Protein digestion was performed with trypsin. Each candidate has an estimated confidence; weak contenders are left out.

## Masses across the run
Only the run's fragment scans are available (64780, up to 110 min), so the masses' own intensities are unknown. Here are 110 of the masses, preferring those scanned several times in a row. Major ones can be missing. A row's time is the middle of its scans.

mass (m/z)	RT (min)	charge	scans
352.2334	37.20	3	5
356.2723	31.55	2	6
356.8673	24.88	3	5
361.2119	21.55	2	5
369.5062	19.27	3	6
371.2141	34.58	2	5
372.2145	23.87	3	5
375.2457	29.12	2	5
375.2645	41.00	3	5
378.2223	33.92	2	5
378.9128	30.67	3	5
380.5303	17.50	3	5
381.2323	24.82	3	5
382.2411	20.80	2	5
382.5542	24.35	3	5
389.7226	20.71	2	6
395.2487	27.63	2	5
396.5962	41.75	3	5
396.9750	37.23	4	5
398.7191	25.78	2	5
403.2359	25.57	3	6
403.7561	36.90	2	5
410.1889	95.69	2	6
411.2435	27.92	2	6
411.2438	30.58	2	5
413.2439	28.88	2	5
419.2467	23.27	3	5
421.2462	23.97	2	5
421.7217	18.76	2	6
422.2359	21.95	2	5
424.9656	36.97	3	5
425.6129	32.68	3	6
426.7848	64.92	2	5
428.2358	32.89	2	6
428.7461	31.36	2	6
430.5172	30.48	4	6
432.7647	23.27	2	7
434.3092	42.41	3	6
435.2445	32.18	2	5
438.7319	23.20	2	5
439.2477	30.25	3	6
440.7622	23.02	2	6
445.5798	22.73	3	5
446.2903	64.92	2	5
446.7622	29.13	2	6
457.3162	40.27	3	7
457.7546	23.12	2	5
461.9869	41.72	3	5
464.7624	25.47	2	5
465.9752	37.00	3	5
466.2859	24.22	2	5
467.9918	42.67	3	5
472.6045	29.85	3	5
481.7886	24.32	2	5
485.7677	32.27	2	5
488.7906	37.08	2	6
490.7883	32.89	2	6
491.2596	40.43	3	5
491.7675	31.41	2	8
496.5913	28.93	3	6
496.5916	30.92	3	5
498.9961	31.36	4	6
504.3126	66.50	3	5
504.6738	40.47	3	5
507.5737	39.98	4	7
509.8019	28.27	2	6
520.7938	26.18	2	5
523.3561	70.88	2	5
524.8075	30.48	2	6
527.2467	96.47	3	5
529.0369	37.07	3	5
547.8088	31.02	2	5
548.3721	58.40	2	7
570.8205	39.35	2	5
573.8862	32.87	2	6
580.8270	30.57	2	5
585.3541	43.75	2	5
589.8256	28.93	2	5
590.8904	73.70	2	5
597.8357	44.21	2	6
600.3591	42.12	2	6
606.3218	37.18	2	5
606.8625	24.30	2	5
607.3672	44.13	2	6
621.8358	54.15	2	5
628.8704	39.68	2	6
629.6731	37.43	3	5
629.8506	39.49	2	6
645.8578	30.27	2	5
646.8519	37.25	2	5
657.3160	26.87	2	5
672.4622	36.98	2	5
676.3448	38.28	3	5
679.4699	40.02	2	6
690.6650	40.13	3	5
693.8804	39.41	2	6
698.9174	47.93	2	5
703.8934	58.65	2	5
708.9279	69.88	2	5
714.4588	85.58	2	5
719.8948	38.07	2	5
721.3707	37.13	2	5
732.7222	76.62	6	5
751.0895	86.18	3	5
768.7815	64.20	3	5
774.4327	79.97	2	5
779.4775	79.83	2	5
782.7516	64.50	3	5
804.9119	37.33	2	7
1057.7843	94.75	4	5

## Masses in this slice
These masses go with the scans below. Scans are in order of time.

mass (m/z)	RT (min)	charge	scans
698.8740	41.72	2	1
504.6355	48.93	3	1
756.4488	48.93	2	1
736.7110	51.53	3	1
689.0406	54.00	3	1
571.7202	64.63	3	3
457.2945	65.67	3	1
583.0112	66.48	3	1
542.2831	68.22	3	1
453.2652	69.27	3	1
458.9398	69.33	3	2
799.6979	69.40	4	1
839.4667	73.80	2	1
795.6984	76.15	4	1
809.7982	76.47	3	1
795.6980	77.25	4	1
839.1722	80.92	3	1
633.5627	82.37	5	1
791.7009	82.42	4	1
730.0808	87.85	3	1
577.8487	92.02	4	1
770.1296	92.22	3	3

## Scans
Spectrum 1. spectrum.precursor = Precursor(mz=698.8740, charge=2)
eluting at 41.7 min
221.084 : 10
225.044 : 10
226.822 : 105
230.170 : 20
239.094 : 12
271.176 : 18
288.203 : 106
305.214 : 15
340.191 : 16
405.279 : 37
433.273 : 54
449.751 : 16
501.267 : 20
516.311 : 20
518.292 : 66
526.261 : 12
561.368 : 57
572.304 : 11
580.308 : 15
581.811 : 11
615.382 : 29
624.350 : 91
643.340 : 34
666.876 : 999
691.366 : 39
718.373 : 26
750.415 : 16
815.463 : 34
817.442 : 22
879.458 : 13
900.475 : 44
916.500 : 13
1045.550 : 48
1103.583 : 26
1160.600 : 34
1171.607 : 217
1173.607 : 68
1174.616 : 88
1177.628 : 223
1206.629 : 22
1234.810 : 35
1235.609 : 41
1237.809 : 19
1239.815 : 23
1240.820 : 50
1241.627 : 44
Best hit: (tmtpro)-QM(ox)VAETELR
Estimated confidence: fairly high
Peak labels: 271.18 y2-NH3 | 288.20 y2 | 305.21 tag ion | 405.28 a1 | 433.27 b1 | 501.27 y4-NH3 | 516.31 b2-CH4SO | 518.29 y4 | 580.31 b2 | 615.38 b3-CH4SO | 666.88 precursor-CH4SO++ | 718.37 y6 | 750.42 b4 | 815.46 b5-CH4SO | 817.44 y7 | 879.46 b5 | 900.48 y8-CH4SO | 916.50 b6-CH4SO | 1045.55 b7-CH4SO

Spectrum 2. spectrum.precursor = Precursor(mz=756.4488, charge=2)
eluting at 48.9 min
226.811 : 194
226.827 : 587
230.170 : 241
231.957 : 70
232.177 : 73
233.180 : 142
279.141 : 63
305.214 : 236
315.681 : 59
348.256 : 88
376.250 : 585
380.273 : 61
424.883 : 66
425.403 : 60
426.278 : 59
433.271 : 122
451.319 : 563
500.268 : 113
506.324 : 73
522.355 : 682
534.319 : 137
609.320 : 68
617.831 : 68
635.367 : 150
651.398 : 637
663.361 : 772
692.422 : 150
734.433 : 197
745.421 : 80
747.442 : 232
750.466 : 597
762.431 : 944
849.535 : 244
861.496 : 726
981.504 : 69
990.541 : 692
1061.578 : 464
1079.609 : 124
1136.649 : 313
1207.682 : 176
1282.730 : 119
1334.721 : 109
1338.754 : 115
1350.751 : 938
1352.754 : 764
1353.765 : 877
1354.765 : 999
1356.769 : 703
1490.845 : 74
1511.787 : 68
Best hit: (tmtpro)-AGTEVVEAK(tmtpro)
Estimated confidence: high
Peak labels: 305.21 tag ion | 348.26 a1 | 376.25 b1 | 433.27 b2 | 451.32 y1 | 506.32 a3 | 522.36 y2 | 534.32 b3 | 635.37 a4 | 651.40 y3 | 663.36 b4 | 734.43 a5 | 747.44 precursor-H2O++ | 750.47 y4 | 762.43 b5 | 849.54 y5 | 861.50 b6 | 990.54 b7 | 1061.58 b8 | 1136.65 y8

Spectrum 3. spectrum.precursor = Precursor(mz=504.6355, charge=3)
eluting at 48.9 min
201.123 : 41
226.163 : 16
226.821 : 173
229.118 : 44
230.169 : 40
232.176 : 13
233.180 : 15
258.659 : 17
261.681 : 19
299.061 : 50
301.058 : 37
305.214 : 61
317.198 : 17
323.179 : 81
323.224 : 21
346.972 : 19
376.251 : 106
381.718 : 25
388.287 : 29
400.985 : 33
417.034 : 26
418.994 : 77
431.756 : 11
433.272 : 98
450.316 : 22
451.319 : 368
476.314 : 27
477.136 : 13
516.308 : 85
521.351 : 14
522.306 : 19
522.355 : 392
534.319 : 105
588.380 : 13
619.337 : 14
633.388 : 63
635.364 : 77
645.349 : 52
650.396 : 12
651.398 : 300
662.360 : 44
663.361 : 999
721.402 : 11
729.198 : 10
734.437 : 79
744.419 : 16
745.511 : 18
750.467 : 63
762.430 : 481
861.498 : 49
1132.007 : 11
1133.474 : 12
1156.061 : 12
Same neutral mass as scan 2, at another charge and at about the same time. Shared peaks include scan 2's b3, b4, b5, b6, y1, y2, y3 and y4.
Best hit: (tmtpro)-AGTEVVEAK(tmtpro)
Estimated confidence: high
Peak labels: 201.12 internal-EV-CO | 226.16 y1++ | 229.12 internal-EV | 261.68 y2++ | 305.21 tag ion | 317.20 y3-H2O++ | 376.25 b1 | 433.27 b2 | 451.32 y1 | 516.31 b3-H2O | 522.36 y2 | 534.32 b3 | 633.39 y3-H2O | 635.36 a4 | 645.35 b4-H2O | 651.40 y3 | 663.36 b4 | 734.44 a5 | 744.42 b5-H2O | 750.47 y4 | 762.43 b5 | 861.50 b6

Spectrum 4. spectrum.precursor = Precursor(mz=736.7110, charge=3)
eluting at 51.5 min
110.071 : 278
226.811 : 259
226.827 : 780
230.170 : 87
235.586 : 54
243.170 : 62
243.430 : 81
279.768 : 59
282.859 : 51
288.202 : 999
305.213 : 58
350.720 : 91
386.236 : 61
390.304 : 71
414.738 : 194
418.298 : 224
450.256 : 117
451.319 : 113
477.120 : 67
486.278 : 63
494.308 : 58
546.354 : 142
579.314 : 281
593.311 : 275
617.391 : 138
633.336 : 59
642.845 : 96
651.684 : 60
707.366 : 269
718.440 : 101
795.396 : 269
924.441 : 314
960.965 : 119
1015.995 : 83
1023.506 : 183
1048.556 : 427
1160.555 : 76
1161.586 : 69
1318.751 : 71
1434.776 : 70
Best hit: (tmtpro)-IQATAGSDHVEYGTADIR
Estimated confidence: high
Peak labels: 110.07 imm. H | 288.20 y2 | 305.21 tag ion | 390.30 a1 | 418.30 b1 | 546.35 b2 | 593.31 b9++ | 617.39 b3 | 642.85 b10++ | 707.37 b11++ | 718.44 b4 | 795.40 y7 | 924.44 y8 | 960.97 b16++ | 1023.51 y9 | 1048.56 b8

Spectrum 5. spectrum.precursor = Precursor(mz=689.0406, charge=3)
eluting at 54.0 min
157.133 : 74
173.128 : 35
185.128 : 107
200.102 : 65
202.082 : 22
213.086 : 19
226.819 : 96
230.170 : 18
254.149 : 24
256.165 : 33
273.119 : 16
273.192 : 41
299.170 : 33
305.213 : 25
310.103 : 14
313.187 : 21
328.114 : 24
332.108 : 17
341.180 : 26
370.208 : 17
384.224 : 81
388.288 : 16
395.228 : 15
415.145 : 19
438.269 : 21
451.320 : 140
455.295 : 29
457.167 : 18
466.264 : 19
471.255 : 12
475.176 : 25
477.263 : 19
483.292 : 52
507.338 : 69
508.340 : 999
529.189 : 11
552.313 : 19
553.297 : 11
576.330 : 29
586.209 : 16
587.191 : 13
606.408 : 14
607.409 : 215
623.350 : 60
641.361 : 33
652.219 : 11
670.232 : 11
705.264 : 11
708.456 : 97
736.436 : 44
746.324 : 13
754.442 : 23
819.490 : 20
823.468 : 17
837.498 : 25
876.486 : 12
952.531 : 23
Best hit: AIAQVGTISANSDETVGK(tmtpro)
Estimated confidence: high
Peak labels: 157.13 a2 | 185.13 b2 | 200.10 internal-AQ | 202.08 internal-NS | 256.17 b3 | 273.12 internal-SAN | 299.17 internal-AQV | 305.21 tag ion | 313.19 internal-IAQ | 332.11 internal-SDE | 384.22 b4 | 451.32 y1 | 455.30 a5 | 466.26 b5-NH3 | 483.29 b5 | 508.34 y2 | 607.41 y3 | 623.35 b7-H2O | 641.36 b7 | 708.46 y4 | 736.44 b8-H2O | 754.44 b8 | 819.49 y5-H2O | 823.47 b9-H2O | 837.50 y5 | 952.53 y6

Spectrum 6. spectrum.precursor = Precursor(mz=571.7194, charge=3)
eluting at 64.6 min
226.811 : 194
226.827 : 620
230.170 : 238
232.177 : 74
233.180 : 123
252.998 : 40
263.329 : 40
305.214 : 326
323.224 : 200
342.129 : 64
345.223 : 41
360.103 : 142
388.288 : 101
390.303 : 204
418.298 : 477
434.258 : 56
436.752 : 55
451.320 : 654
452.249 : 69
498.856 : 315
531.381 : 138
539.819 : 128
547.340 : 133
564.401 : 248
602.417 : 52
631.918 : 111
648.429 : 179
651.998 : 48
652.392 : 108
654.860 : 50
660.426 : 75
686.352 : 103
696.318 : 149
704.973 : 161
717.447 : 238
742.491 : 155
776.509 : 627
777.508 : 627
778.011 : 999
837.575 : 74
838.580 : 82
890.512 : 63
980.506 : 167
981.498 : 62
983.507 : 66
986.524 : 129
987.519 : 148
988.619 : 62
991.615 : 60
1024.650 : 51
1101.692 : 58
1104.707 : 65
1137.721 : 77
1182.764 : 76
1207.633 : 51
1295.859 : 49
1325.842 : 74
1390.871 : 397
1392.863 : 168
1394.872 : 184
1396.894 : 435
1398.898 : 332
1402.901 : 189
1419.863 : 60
Best hit: (tmtpro)-IIADK(tmtpro)IK(tmtpro)
Estimated confidence: fairly high
Peak labels: 305.21 tag ion | 390.30 a1 | 418.30 b1 | 451.32 y1 | 498.86 y3++ | 531.38 b2 | 564.40 y2 | 602.42 b3 | 631.92 b6++ | 648.43 y6++ | 717.45 b4 | 1182.76 y5 | 1295.86 y6

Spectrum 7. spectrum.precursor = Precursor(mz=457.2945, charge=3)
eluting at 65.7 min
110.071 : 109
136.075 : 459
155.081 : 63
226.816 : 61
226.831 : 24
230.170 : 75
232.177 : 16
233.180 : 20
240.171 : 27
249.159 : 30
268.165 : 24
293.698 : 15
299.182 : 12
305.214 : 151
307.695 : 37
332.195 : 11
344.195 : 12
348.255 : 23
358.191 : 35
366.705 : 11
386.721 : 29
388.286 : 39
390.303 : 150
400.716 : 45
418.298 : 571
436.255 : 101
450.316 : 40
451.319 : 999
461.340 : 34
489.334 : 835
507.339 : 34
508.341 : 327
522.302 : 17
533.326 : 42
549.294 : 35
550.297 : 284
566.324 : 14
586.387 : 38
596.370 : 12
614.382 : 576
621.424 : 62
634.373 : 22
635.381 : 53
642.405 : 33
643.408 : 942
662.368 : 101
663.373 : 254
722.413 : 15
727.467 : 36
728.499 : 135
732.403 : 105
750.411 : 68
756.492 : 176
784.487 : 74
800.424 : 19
Best hit: (tmtpro)-IAPGLYK(tmtpro)
Estimated confidence: high
Peak labels: 136.08 imm. Y | 155.08 internal-PG | 268.17 internal-PGL | 299.18 y2-NH3++ | 305.21 tag ion | 307.70 y2++ | 390.30 a1 | 418.30 b1 | 451.32 y1 | 461.34 a2 | 489.33 b2 | 586.39 b3 | 596.37 y2-H2O | 614.38 y2 | 643.41 b4 | 727.47 y3 | 728.50 a5 | 756.49 b5 | 784.49 y4

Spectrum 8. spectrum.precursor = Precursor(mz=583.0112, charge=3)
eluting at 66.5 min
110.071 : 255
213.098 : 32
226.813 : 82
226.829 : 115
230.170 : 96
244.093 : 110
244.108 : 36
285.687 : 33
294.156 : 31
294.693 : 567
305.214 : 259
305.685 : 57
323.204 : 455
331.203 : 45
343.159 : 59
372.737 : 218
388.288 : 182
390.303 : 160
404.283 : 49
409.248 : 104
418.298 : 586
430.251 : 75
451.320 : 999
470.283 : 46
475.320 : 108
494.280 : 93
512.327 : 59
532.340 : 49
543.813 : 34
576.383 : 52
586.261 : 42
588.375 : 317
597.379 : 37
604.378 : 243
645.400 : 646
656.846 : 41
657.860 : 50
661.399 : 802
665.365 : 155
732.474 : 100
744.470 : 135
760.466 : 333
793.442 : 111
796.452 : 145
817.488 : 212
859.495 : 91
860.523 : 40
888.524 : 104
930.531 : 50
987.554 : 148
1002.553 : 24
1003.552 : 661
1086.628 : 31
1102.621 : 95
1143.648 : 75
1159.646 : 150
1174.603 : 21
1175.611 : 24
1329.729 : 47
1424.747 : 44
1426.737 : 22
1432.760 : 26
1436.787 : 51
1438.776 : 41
Best hit: (tmtpro)-IWGVGADVGHK(tmtpro)
Estimated confidence: high
Peak labels: 110.07 imm. H | 244.09 internal-GAD | 244.11 internal-WG | 294.16 internal-VGH | 294.69 y2++ | 305.21 tag ion | 323.20 y3++ | 343.16 internal-VGAD | 372.74 y4++ | 390.30 a1 | 418.30 b1 | 430.25 y5++ | 451.32 y1 | 494.28 y7++ | 543.81 y8++ | 576.38 a2 | 588.38 y2 | 604.38 b2 | 645.40 y3 | 656.85 y10-NH3++ | 661.40 b3 | 665.37 y10++ | 732.47 a4 | 744.47 y4 | 760.47 b4 | 817.49 b5 | 859.50 y5 | 888.52 b6 | 930.53 y6 | 987.55 y7 | 1003.55 b7 | 1086.63 y8 | 1102.62 b8 | 1143.65 y9 | 1159.65 b9 | 1329.73 y10

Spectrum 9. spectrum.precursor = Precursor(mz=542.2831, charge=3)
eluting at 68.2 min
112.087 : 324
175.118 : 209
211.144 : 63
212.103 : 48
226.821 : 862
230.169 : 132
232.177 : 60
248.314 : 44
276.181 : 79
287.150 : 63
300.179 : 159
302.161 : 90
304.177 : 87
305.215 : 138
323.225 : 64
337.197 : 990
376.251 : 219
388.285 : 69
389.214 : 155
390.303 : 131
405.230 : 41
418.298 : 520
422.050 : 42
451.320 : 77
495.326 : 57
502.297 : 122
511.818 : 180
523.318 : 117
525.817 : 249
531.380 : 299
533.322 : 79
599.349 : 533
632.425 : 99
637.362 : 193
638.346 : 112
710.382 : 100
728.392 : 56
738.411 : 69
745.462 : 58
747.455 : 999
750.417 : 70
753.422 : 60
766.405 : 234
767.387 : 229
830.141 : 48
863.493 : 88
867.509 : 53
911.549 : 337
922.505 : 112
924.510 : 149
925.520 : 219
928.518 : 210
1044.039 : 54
Best hit: unknown

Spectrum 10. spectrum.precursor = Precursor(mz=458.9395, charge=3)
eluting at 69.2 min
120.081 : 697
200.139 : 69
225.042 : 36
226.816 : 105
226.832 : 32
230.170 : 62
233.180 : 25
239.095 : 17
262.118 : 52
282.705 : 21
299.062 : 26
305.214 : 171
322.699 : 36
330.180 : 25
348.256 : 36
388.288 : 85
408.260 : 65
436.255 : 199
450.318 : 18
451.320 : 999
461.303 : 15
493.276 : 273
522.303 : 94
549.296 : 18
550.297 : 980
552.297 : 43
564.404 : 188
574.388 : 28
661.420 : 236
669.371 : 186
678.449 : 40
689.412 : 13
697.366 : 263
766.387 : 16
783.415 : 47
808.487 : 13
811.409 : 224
Best hit: (tmtpro)-MGGFNLK(tmtpro)
Estimated confidence: high
Peak labels: 120.08 imm. F | 262.12 internal-FN | 282.71 y2++ | 305.21 tag ion | 408.26 a1 | 436.26 b1 | 451.32 y1 | 493.28 b2 | 522.30 a3 | 550.30 b3 | 564.40 y2 | 661.42 y3-NH3 | 669.37 a4 | 678.45 y3 | 697.37 b4 | 783.42 a5 | 808.49 y4-NH3 | 811.41 b5

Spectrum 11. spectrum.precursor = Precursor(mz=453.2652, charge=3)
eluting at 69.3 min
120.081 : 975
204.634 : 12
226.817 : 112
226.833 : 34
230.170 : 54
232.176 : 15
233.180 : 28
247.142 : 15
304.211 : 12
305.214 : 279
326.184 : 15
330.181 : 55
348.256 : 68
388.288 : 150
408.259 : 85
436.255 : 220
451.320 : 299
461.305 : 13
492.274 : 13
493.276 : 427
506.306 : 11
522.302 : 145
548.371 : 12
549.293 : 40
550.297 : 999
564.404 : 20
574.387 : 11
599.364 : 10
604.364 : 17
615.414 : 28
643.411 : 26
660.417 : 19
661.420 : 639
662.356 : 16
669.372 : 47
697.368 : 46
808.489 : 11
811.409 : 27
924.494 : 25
Compared with scan 10, the neutral mass is about 17.02 Da lighter. Recurring here: scan 10's b1, b2, b3, b4, y1 and y2. Moved by the same mass: that scan's y3 to 661.42.
Best hit: (tmtpro)-MGGFN(-nh3)LK(tmtpro)
Estimated confidence: medium
Peak labels: 120.08 imm. F | 305.21 tag ion | 408.26 a1 | 436.26 b1 | 451.32 y1 | 493.28 b2 | 522.30 a3 | 550.30 b3 | 564.40 y2 | 643.41 y3-H2O | 661.42 y3 | 669.37 a4 | 697.37 b4 | 808.49 y4

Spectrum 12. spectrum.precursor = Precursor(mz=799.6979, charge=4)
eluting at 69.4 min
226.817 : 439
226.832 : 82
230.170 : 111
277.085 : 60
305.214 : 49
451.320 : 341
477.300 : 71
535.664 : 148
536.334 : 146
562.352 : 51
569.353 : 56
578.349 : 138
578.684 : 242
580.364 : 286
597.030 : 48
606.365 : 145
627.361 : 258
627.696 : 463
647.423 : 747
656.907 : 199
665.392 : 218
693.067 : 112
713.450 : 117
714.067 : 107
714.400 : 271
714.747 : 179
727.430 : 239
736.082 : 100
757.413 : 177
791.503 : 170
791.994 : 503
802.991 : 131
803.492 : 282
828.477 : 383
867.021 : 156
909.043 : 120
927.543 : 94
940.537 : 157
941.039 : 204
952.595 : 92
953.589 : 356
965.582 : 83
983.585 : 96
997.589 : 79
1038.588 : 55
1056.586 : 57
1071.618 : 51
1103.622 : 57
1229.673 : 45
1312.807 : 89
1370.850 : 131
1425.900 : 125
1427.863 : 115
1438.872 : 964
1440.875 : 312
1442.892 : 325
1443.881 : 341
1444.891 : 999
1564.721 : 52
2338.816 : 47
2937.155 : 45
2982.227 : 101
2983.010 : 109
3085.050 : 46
Best hit: (tmtpro)-FK(tmtpro)RPVVPGDQM(ox)IM(ox)EVTFEK(tmtpro)
Estimated confidence: high
Peak labels: 305.21 tag ion | 451.32 y1 | 535.66 b9+++ | 562.35 y2-H2O | 578.35 b10+++ | 578.68 b10+++ M+1 | 580.36 y2 | 627.36 b11+++ | 627.70 b11+++ M+1 | 714.07 b13+++ | 727.43 y3 | 802.99 b9++ | 828.48 y4 | 867.02 b10++ | 927.54 y5 | 940.54 b11++ | 941.04 b11++ M+1 | 1056.59 y6
Probably co-isolated: (tmtpro)-K(tmtpro)TDFLVLR (2+, m/z 800.51): 647.42 y5 | 953.59 b3 | 1312.81 b6 | 1425.90 b7

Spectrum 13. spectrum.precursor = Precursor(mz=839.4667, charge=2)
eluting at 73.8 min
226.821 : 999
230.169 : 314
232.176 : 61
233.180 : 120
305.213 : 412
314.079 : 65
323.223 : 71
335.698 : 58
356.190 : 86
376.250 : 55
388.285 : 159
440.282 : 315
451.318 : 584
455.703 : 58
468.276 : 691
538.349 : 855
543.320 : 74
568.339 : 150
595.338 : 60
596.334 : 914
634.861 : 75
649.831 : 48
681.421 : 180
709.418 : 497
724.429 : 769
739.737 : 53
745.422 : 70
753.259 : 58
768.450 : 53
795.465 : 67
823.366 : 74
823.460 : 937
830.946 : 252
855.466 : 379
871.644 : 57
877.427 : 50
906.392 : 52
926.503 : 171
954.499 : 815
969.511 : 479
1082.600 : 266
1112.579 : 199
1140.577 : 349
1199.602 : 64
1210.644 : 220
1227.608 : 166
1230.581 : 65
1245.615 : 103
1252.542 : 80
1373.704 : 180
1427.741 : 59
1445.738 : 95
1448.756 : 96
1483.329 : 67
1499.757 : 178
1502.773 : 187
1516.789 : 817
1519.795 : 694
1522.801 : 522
Best hit: (tmtpro)-YQLNMWSK(tmtpro)
Estimated confidence: high
Peak labels: 305.21 tag ion | 356.19 internal-QLN | 440.28 a1 | 451.32 y1 | 468.28 b1 | 538.35 y2 | 568.34 a2 | 596.33 b2 | 681.42 a3 | 709.42 b3 | 724.43 y3 | 795.47 a4 | 823.46 b4 | 830.95 precursor-NH3++ | 855.47 y4 | 926.50 a5 | 954.50 b5 | 969.51 y5 | 1082.60 y6 | 1112.58 a6 | 1140.58 b6 | 1210.64 y7 | 1227.61 b7

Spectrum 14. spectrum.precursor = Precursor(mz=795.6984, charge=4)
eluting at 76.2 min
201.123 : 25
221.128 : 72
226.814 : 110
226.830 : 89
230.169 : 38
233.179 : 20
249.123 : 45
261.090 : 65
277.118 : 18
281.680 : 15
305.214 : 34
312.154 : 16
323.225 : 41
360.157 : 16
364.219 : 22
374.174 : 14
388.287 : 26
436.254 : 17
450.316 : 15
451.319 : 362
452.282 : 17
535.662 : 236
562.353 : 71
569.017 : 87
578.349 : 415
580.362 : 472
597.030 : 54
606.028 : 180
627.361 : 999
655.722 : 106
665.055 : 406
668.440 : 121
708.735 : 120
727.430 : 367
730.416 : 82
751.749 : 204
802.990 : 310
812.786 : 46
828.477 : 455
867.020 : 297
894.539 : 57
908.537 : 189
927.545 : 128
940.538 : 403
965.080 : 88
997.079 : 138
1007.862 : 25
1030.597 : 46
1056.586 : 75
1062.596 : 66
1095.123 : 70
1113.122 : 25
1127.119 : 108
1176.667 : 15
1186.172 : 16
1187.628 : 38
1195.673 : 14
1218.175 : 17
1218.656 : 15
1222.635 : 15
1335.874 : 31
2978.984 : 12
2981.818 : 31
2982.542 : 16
Compared with scan 12, the neutral mass is about 16.00 Da lighter. The peaks in common include that scan's b11++, b11+++, y1, y2, y3, y4, y5 and y6. Shifted by that mass, divided by the ion's charge: that scan's b13+++ to 708.74.
Best hit: (tmtpro)-FK(tmtpro)RPVVPGDQM(ox)IMEVTFEK(tmtpro)
Estimated confidence: high
Peak labels: 201.12 internal-VT | 221.13 internal-TF-CO | 249.12 internal-TF | 261.09 internal-ME | 277.12 internal-FE | 281.68 y2-H2O++ | 305.21 tag ion | 360.16 internal-MEV | 364.22 y3++ | 374.17 internal-IME | 451.32 y1 | 452.28 b1 | 535.66 b9+++ | 562.35 y2-H2O | 578.35 b10+++ | 580.36 y2 | 627.36 b11+++ | 665.06 b12+++ | 668.44 b6++ | 708.74 b13+++ | 727.43 y3 | 751.75 b14+++ | 802.99 b9++ | 828.48 y4 | 867.02 b10++ | 927.55 y5 | 940.54 b11++ | 997.08 b12++ | 1056.59 y6 | 1062.60 b13++ | 1127.12 b14++ | 1187.63 y7 | 1218.18 b16-H2O++ | 1218.66 b16-NH3++ | 1335.87 b6

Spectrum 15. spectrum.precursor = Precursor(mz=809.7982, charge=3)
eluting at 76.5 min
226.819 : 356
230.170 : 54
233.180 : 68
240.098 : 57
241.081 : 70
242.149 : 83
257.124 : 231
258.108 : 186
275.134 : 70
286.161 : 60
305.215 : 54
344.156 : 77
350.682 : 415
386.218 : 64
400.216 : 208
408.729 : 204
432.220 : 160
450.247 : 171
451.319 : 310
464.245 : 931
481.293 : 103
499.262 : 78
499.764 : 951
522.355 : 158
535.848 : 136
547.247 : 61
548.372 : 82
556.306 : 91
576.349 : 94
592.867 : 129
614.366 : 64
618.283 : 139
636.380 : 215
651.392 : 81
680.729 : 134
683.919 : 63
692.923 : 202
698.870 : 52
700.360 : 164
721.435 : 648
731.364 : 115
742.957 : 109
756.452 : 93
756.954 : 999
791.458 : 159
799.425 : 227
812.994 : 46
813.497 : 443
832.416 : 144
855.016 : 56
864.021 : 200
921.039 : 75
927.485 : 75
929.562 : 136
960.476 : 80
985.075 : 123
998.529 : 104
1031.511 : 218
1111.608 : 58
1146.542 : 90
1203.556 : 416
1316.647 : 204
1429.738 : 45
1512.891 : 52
Best hit: (tmtpro)-K(tmtpro)GYINSLGALTGGQALQQ
Estimated confidence: high
Peak labels: 242.15 internal-LGA | 257.12 y2-H2O | 258.11 y2-NH3 | 275.13 y2 | 305.22 tag ion | 344.16 internal-TGGQ | 535.85 b4++ | 592.87 b5++ | 636.38 b6++ | 683.92 b7-H2O++ | 692.92 b7++ | 721.44 b8++ | 756.95 b9++ | 813.50 b10++ | 855.02 b11-H2O++ | 864.02 b11++ | 921.04 b13++ | 985.08 b14++ | 1512.89 b9

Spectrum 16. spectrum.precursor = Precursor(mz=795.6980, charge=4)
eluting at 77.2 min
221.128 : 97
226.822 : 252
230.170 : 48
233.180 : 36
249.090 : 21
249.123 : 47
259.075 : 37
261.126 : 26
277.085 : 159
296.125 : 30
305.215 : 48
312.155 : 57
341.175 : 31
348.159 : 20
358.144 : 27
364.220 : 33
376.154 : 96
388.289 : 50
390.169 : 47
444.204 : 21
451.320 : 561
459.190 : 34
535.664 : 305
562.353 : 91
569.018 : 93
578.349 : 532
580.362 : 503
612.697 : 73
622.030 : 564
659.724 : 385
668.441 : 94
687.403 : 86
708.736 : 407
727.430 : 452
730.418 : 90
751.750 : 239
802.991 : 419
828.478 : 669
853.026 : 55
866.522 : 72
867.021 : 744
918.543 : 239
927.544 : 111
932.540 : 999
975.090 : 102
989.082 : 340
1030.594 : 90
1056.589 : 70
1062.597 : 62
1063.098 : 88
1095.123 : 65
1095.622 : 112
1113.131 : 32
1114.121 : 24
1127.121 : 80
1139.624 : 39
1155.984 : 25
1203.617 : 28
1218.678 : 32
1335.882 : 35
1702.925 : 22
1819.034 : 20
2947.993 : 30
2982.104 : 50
The same precursor as scan 14. A modification may sit on another residue here, which would move the fragments between the two sites. Recurring here: scan 14's b14+++, y1, y2, y3, y3++, y4, y5 and y6.
Best hit: (tmtpro)-FK(tmtpro)RPVVPGDQMIM(ox)EVTFEK(tmtpro)
Estimated confidence: high
Peak labels: 221.13 internal-TF-CO | 249.09 internal-M(ox)E-CO | 249.12 internal-TF | 259.08 internal-M(ox)E-H2O | 261.13 internal-IM(ox) | 277.09 internal-M(ox)E | 305.22 tag ion | 358.14 internal-M(ox)EV-H2O | 364.22 y3++ | 376.15 internal-M(ox)EV | 390.17 internal-IM(ox)E | 451.32 y1 | 535.66 b9+++ | 562.35 y2-H2O | 578.35 b10+++ | 580.36 y2 | 622.03 b11+++ | 659.72 b12+++ | 668.44 b6++ | 708.74 b13+++ | 727.43 y3 | 751.75 b14+++ | 802.99 b9++ | 828.48 y4 | 867.02 b10++ | 927.54 y5 | 932.54 b11++ | 989.08 b12++ | 1056.59 y6 | 1062.60 b13++ | 1063.10 b13++ M+1 | 1127.12 b14++ | 1139.62 y7-CH4SO | 1203.62 y7 | 1335.88 b6

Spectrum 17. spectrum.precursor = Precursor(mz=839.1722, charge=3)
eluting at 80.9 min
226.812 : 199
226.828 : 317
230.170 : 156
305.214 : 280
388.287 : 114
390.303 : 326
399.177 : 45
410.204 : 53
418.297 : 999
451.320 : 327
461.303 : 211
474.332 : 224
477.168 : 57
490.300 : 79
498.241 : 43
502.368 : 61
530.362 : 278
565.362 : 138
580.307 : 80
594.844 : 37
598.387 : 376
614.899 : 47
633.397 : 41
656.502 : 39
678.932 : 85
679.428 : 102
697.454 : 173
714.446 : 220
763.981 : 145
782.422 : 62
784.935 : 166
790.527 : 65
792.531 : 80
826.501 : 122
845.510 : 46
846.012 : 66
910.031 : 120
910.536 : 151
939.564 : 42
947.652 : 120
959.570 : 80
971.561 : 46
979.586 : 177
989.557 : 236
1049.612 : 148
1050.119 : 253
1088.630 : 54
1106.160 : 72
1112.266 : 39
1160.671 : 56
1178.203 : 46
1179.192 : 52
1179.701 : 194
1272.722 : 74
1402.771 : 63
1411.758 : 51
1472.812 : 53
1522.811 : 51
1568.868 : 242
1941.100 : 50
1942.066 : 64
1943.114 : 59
Best hit: (tmtpro)-IPK(tmtpro)PPSQAVYEVFK(tmtpro)
Estimated confidence: high
Peak labels: 305.21 tag ion | 390.30 a1 | 410.20 internal-PPSQ | 418.30 b1 | 451.32 y1 | 474.33 b3++ | 502.37 internal-PK(tmtpro)-CO | 530.36 internal-PK(tmtpro) | 580.31 internal-PPSQAV | 598.39 y2 | 614.90 b6++ | 678.93 b7++ | 679.43 b7++ M+1 | 697.45 y3 | 714.45 b8++ | 763.98 b9++ | 784.94 y11++ | 826.50 y4 | 845.51 b10++ | 846.01 b10++ M+1 | 910.03 b11++ | 910.54 b11++ M+1 | 939.56 internal-PK(tmtpro)PPSQ | 947.65 b3 | 959.57 b12++ | 971.56 y5-H2O | 989.56 y5 | 1049.61 y13++ | 1050.12 y13++ M+1 | 1088.63 y6 | 1568.87 y11

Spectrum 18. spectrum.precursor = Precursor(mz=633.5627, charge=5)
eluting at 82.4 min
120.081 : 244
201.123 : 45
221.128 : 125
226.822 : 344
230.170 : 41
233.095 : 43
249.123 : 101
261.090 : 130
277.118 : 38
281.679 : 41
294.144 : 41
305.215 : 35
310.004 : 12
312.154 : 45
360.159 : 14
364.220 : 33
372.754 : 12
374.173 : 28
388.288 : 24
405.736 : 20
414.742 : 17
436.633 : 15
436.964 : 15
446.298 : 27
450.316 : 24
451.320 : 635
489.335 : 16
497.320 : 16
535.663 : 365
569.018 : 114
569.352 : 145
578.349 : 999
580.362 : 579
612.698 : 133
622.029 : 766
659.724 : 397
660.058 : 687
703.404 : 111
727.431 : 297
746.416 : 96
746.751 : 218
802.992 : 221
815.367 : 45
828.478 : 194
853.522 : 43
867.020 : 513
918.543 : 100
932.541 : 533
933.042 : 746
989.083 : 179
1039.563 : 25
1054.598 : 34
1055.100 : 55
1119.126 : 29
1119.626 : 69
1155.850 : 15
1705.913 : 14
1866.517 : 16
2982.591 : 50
Relative to scan 16, the neutral mass is about 15.99 Da lighter. Shared peaks include scan 16's b11+++, b12++, b12+++, y1, y2, y3, y3++ and y4. Moved by the same mass, divided by the ion's charge: scan 16's b13++ to 1054.60, b13+++ to 703.40, b14++ to 1119.13, b14+++ to 746.42.
Best hit: (tmtpro)-FK(tmtpro)RPVVPGDQMIMEVTFEK(tmtpro)
Estimated confidence: high
Peak labels: 120.08 imm. F | 201.12 internal-VT | 221.13 internal-TF-CO | 233.10 internal-ME-CO | 249.12 internal-TF | 261.09 internal-ME | 277.12 internal-FE | 281.68 y2-H2O++ | 305.22 tag ion | 360.16 internal-MEV | 364.22 y3++ | 374.17 internal-IME | 405.74 y4-H2O++ | 414.74 y4++ | 451.32 y1 | 497.32 b8+++ | 535.66 b9+++ | 578.35 b10+++ | 580.36 y2 | 622.03 b11+++ | 659.72 b12+++ | 660.06 b12+++ M+1 | 703.40 b13+++ | 727.43 y3 | 746.42 b14+++ | 746.75 b14+++ M+1 | 802.99 b9++ | 828.48 y4 | 867.02 b10++ | 932.54 b11++ | 933.04 b11++ M+1 | 989.08 b12++ | 1039.56 y6-NH3 | 1054.60 b13++ | 1055.10 b13++ M+1 | 1119.13 b14++ | 1119.63 b14++ M+1

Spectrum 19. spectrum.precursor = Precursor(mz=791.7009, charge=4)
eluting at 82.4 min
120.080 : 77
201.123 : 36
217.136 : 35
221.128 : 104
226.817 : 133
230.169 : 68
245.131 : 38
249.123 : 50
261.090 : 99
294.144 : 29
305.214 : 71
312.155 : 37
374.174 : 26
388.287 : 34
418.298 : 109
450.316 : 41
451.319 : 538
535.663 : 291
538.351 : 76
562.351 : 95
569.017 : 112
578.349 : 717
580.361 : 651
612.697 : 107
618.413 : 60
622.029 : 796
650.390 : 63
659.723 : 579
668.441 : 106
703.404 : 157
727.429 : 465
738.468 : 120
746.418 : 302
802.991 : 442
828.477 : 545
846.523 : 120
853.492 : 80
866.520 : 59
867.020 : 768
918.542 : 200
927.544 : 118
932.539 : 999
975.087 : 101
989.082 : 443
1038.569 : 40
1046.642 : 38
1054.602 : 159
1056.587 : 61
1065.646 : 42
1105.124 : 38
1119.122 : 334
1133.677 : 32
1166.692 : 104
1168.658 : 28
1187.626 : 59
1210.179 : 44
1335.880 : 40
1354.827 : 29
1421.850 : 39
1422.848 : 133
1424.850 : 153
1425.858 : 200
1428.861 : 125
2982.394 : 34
Same neutral mass as scan 18, at another charge and at about the same time. Recurring here: that scan's b13++, b13+++, b14++, b14+++, y1, y2, y3 and y4.
Best hit: (tmtpro)-FK(tmtpro)RPVVPGDQMIMEVTFEK(tmtpro)
Estimated confidence: high
Peak labels: 120.08 imm. F | 201.12 internal-VT | 217.14 internal-MI-CO | 221.13 internal-TF-CO | 245.13 internal-MI | 249.12 internal-TF | 261.09 internal-ME | 305.21 tag ion | 374.17 internal-IME | 451.32 y1 | 535.66 b9+++ | 562.35 y2-H2O | 578.35 b10+++ | 580.36 y2 | 622.03 b11+++ | 659.72 b12+++ | 668.44 b6++ | 703.40 b13+++ | 727.43 y3 | 746.42 b14+++ | 802.99 b9++ | 828.48 y4 | 867.02 b10++ | 927.54 y5 | 932.54 b11++ | 989.08 b12++ | 1038.57 y6-H2O | 1054.60 b13++ | 1056.59 y6 | 1119.12 b14++ | 1168.66 b15++ | 1187.63 y7 | 1210.18 b16-H2O++ | 1335.88 b6
Probably co-isolated: (tmtpro)-LTVLDSLSK(tmtpro) (2+, m/z 792.49): 538.35 y2 | 618.41 b3 | 738.47 y4 | 846.52 b5 | 853.49 y5 | 1046.64 b7 | 1065.65 y7 | 1133.68 b8 | 1166.69 y8

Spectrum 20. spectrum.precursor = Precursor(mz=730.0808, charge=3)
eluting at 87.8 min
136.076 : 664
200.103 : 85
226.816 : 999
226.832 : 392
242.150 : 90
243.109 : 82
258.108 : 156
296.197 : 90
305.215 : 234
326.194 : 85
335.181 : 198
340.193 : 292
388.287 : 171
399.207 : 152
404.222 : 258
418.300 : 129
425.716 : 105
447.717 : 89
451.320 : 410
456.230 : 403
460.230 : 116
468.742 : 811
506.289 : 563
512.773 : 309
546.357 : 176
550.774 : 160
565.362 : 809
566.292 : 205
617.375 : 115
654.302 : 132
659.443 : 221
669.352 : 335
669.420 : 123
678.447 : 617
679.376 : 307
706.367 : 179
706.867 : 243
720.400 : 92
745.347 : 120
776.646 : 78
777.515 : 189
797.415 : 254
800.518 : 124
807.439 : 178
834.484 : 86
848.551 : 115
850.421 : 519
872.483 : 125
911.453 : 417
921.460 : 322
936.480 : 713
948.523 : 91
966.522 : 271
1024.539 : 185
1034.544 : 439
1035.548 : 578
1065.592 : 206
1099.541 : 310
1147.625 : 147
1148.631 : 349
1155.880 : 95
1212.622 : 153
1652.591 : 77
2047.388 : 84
Best hit: (tmtpro)-M(ox)NLQEYLQAVINK(tmtpro)
Estimated confidence: high
Peak labels: 136.08 imm. Y | 305.22 tag ion | 451.32 y1 | 565.36 y2 | 566.29 b2 | 678.45 y3 | 679.38 b3 | 777.52 y4 | 807.44 b4 | 848.55 y5 | 872.48 b5-CH4SO | 936.48 b5 | 1035.55 b6-CH4SO | 1099.54 b6 | 1148.63 b7-CH4SO | 1212.62 b7

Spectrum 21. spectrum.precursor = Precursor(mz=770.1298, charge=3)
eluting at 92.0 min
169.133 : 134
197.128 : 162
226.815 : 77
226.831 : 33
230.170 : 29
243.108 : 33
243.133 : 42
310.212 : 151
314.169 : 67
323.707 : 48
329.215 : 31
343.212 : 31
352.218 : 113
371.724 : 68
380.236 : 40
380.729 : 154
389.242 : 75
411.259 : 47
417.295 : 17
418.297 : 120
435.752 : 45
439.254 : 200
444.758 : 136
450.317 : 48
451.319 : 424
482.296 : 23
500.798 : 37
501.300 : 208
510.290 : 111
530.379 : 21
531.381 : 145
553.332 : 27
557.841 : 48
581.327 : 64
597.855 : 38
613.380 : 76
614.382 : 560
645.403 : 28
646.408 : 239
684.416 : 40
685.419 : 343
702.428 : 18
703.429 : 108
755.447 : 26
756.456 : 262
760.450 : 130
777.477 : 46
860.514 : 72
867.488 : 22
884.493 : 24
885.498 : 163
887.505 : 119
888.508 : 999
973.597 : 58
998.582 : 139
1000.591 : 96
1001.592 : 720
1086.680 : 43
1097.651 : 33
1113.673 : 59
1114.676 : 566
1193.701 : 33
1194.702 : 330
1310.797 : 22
Best hit: (tmtpro)-LLDGGQLIPVLEAAYK(tmtpro)
Estimated confidence: high
Peak labels: 169.13 internal-PV-CO | 197.13 internal-PV | 243.11 internal-GGQ | 243.13 internal-LE | 310.21 internal-IPV | 314.17 internal-LEA | 343.21 y3++ | 418.30 b1 | 439.25 internal-PVLE | 451.32 y1 | 510.29 internal-PVLEA | 531.38 b2 | 581.33 internal-PVLEAA | 597.86 y8++ | 614.38 y2 | 646.41 b3 | 685.42 y3 | 702.43 y10-NH3++ | 703.43 b4 | 756.46 y4 | 760.45 b5 | 860.51 a6 | 867.49 y5-H2O | 885.50 y5 | 888.51 b6 | 973.60 a7 | 998.58 y6 | 1001.59 b7 | 1086.68 a8 | 1097.65 y7 | 1114.68 b8 | 1194.70 y8 | 1310.80 b10

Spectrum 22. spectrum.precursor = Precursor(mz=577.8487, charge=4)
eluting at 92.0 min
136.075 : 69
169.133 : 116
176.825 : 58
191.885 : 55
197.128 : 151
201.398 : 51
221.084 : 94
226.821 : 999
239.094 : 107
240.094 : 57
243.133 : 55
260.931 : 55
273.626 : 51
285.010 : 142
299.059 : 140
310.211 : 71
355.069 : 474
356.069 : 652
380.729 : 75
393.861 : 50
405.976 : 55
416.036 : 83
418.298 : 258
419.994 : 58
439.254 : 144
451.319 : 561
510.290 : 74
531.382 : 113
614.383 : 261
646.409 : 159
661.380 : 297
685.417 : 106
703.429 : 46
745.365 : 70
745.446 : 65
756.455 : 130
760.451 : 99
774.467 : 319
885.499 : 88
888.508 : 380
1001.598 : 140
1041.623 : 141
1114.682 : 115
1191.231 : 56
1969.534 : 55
Same neutral mass as scan 21, in a different charge state and at about the same time. The peaks in common include scan 21's b6, b7, b8, y1, y2, y3, y4 and y5.
Best hit: (tmtpro)-LLDGGQLIPVLEAAYK(tmtpro)
Estimated confidence: high
Peak labels: 136.08 imm. Y | 310.21 internal-IPV | 418.30 b1 | 439.25 internal-PVLE | 451.32 y1 | 510.29 internal-PVLEA | 531.38 b2 | 614.38 y2 | 646.41 b3 | 685.42 y3 | 703.43 b4 | 756.46 y4 | 760.45 b5 | 885.50 y5 | 888.51 b6 | 1001.60 b7 | 1114.68 b8

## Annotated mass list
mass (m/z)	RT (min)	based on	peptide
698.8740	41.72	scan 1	(tmtpro)-QM(ox)VAETELR
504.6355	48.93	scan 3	(tmtpro)-AGTEVVEAK(tmtpro)
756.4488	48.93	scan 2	(tmtpro)-AGTEVVEAK(tmtpro)
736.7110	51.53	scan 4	(tmtpro)-IQATAGSDHVEYGTADIR
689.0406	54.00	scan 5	AIAQVGTISANSDETVGK(tmtpro)
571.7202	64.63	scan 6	(tmtpro)-IIADK(tmtpro)IK(tmtpro)
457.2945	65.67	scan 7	(tmtpro)-IAPGLYK(tmtpro)
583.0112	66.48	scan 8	(tmtpro)-IWGVGADVGHK(tmtpro)
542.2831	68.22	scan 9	unassigned
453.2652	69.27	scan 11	(tmtpro)-MGGFN(-nh3)LK(tmtpro) (uncertain)
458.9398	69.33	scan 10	(tmtpro)-MGGFNLK(tmtpro)
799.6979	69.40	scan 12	(tmtpro)-FK(tmtpro)RPVVPGDQM(ox)IM(ox)EVTFEK(tmtpro)
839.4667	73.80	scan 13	(tmtpro)-YQLNMWSK(tmtpro)
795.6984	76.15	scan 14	(tmtpro)-FK(tmtpro)RPVVPGDQM(ox)IMEVTFEK(tmtpro)
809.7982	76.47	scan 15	(tmtpro)-K(tmtpro)GYINSLGALTGGQALQQ
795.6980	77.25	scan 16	(tmtpro)-FK(tmtpro)RPVVPGDQMIM(ox)EVTFEK(tmtpro)
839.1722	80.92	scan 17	(tmtpro)-IPK(tmtpro)PPSQAVYEVFK(tmtpro)
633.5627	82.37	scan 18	(tmtpro)-FK(tmtpro)RPVVPGDQMIMEVTFEK(tmtpro)
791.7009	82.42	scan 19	(tmtpro)-FK(tmtpro)RPVVPGDQMIMEVTFEK(tmtpro)
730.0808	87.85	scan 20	(tmtpro)-M(ox)NLQEYLQAVINK(tmtpro)
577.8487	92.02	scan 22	(tmtpro)-LLDGGQLIPVLEAAYK(tmtpro)
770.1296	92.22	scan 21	(tmtpro)-LLDGGQLIPVLEAAYK(tmtpro)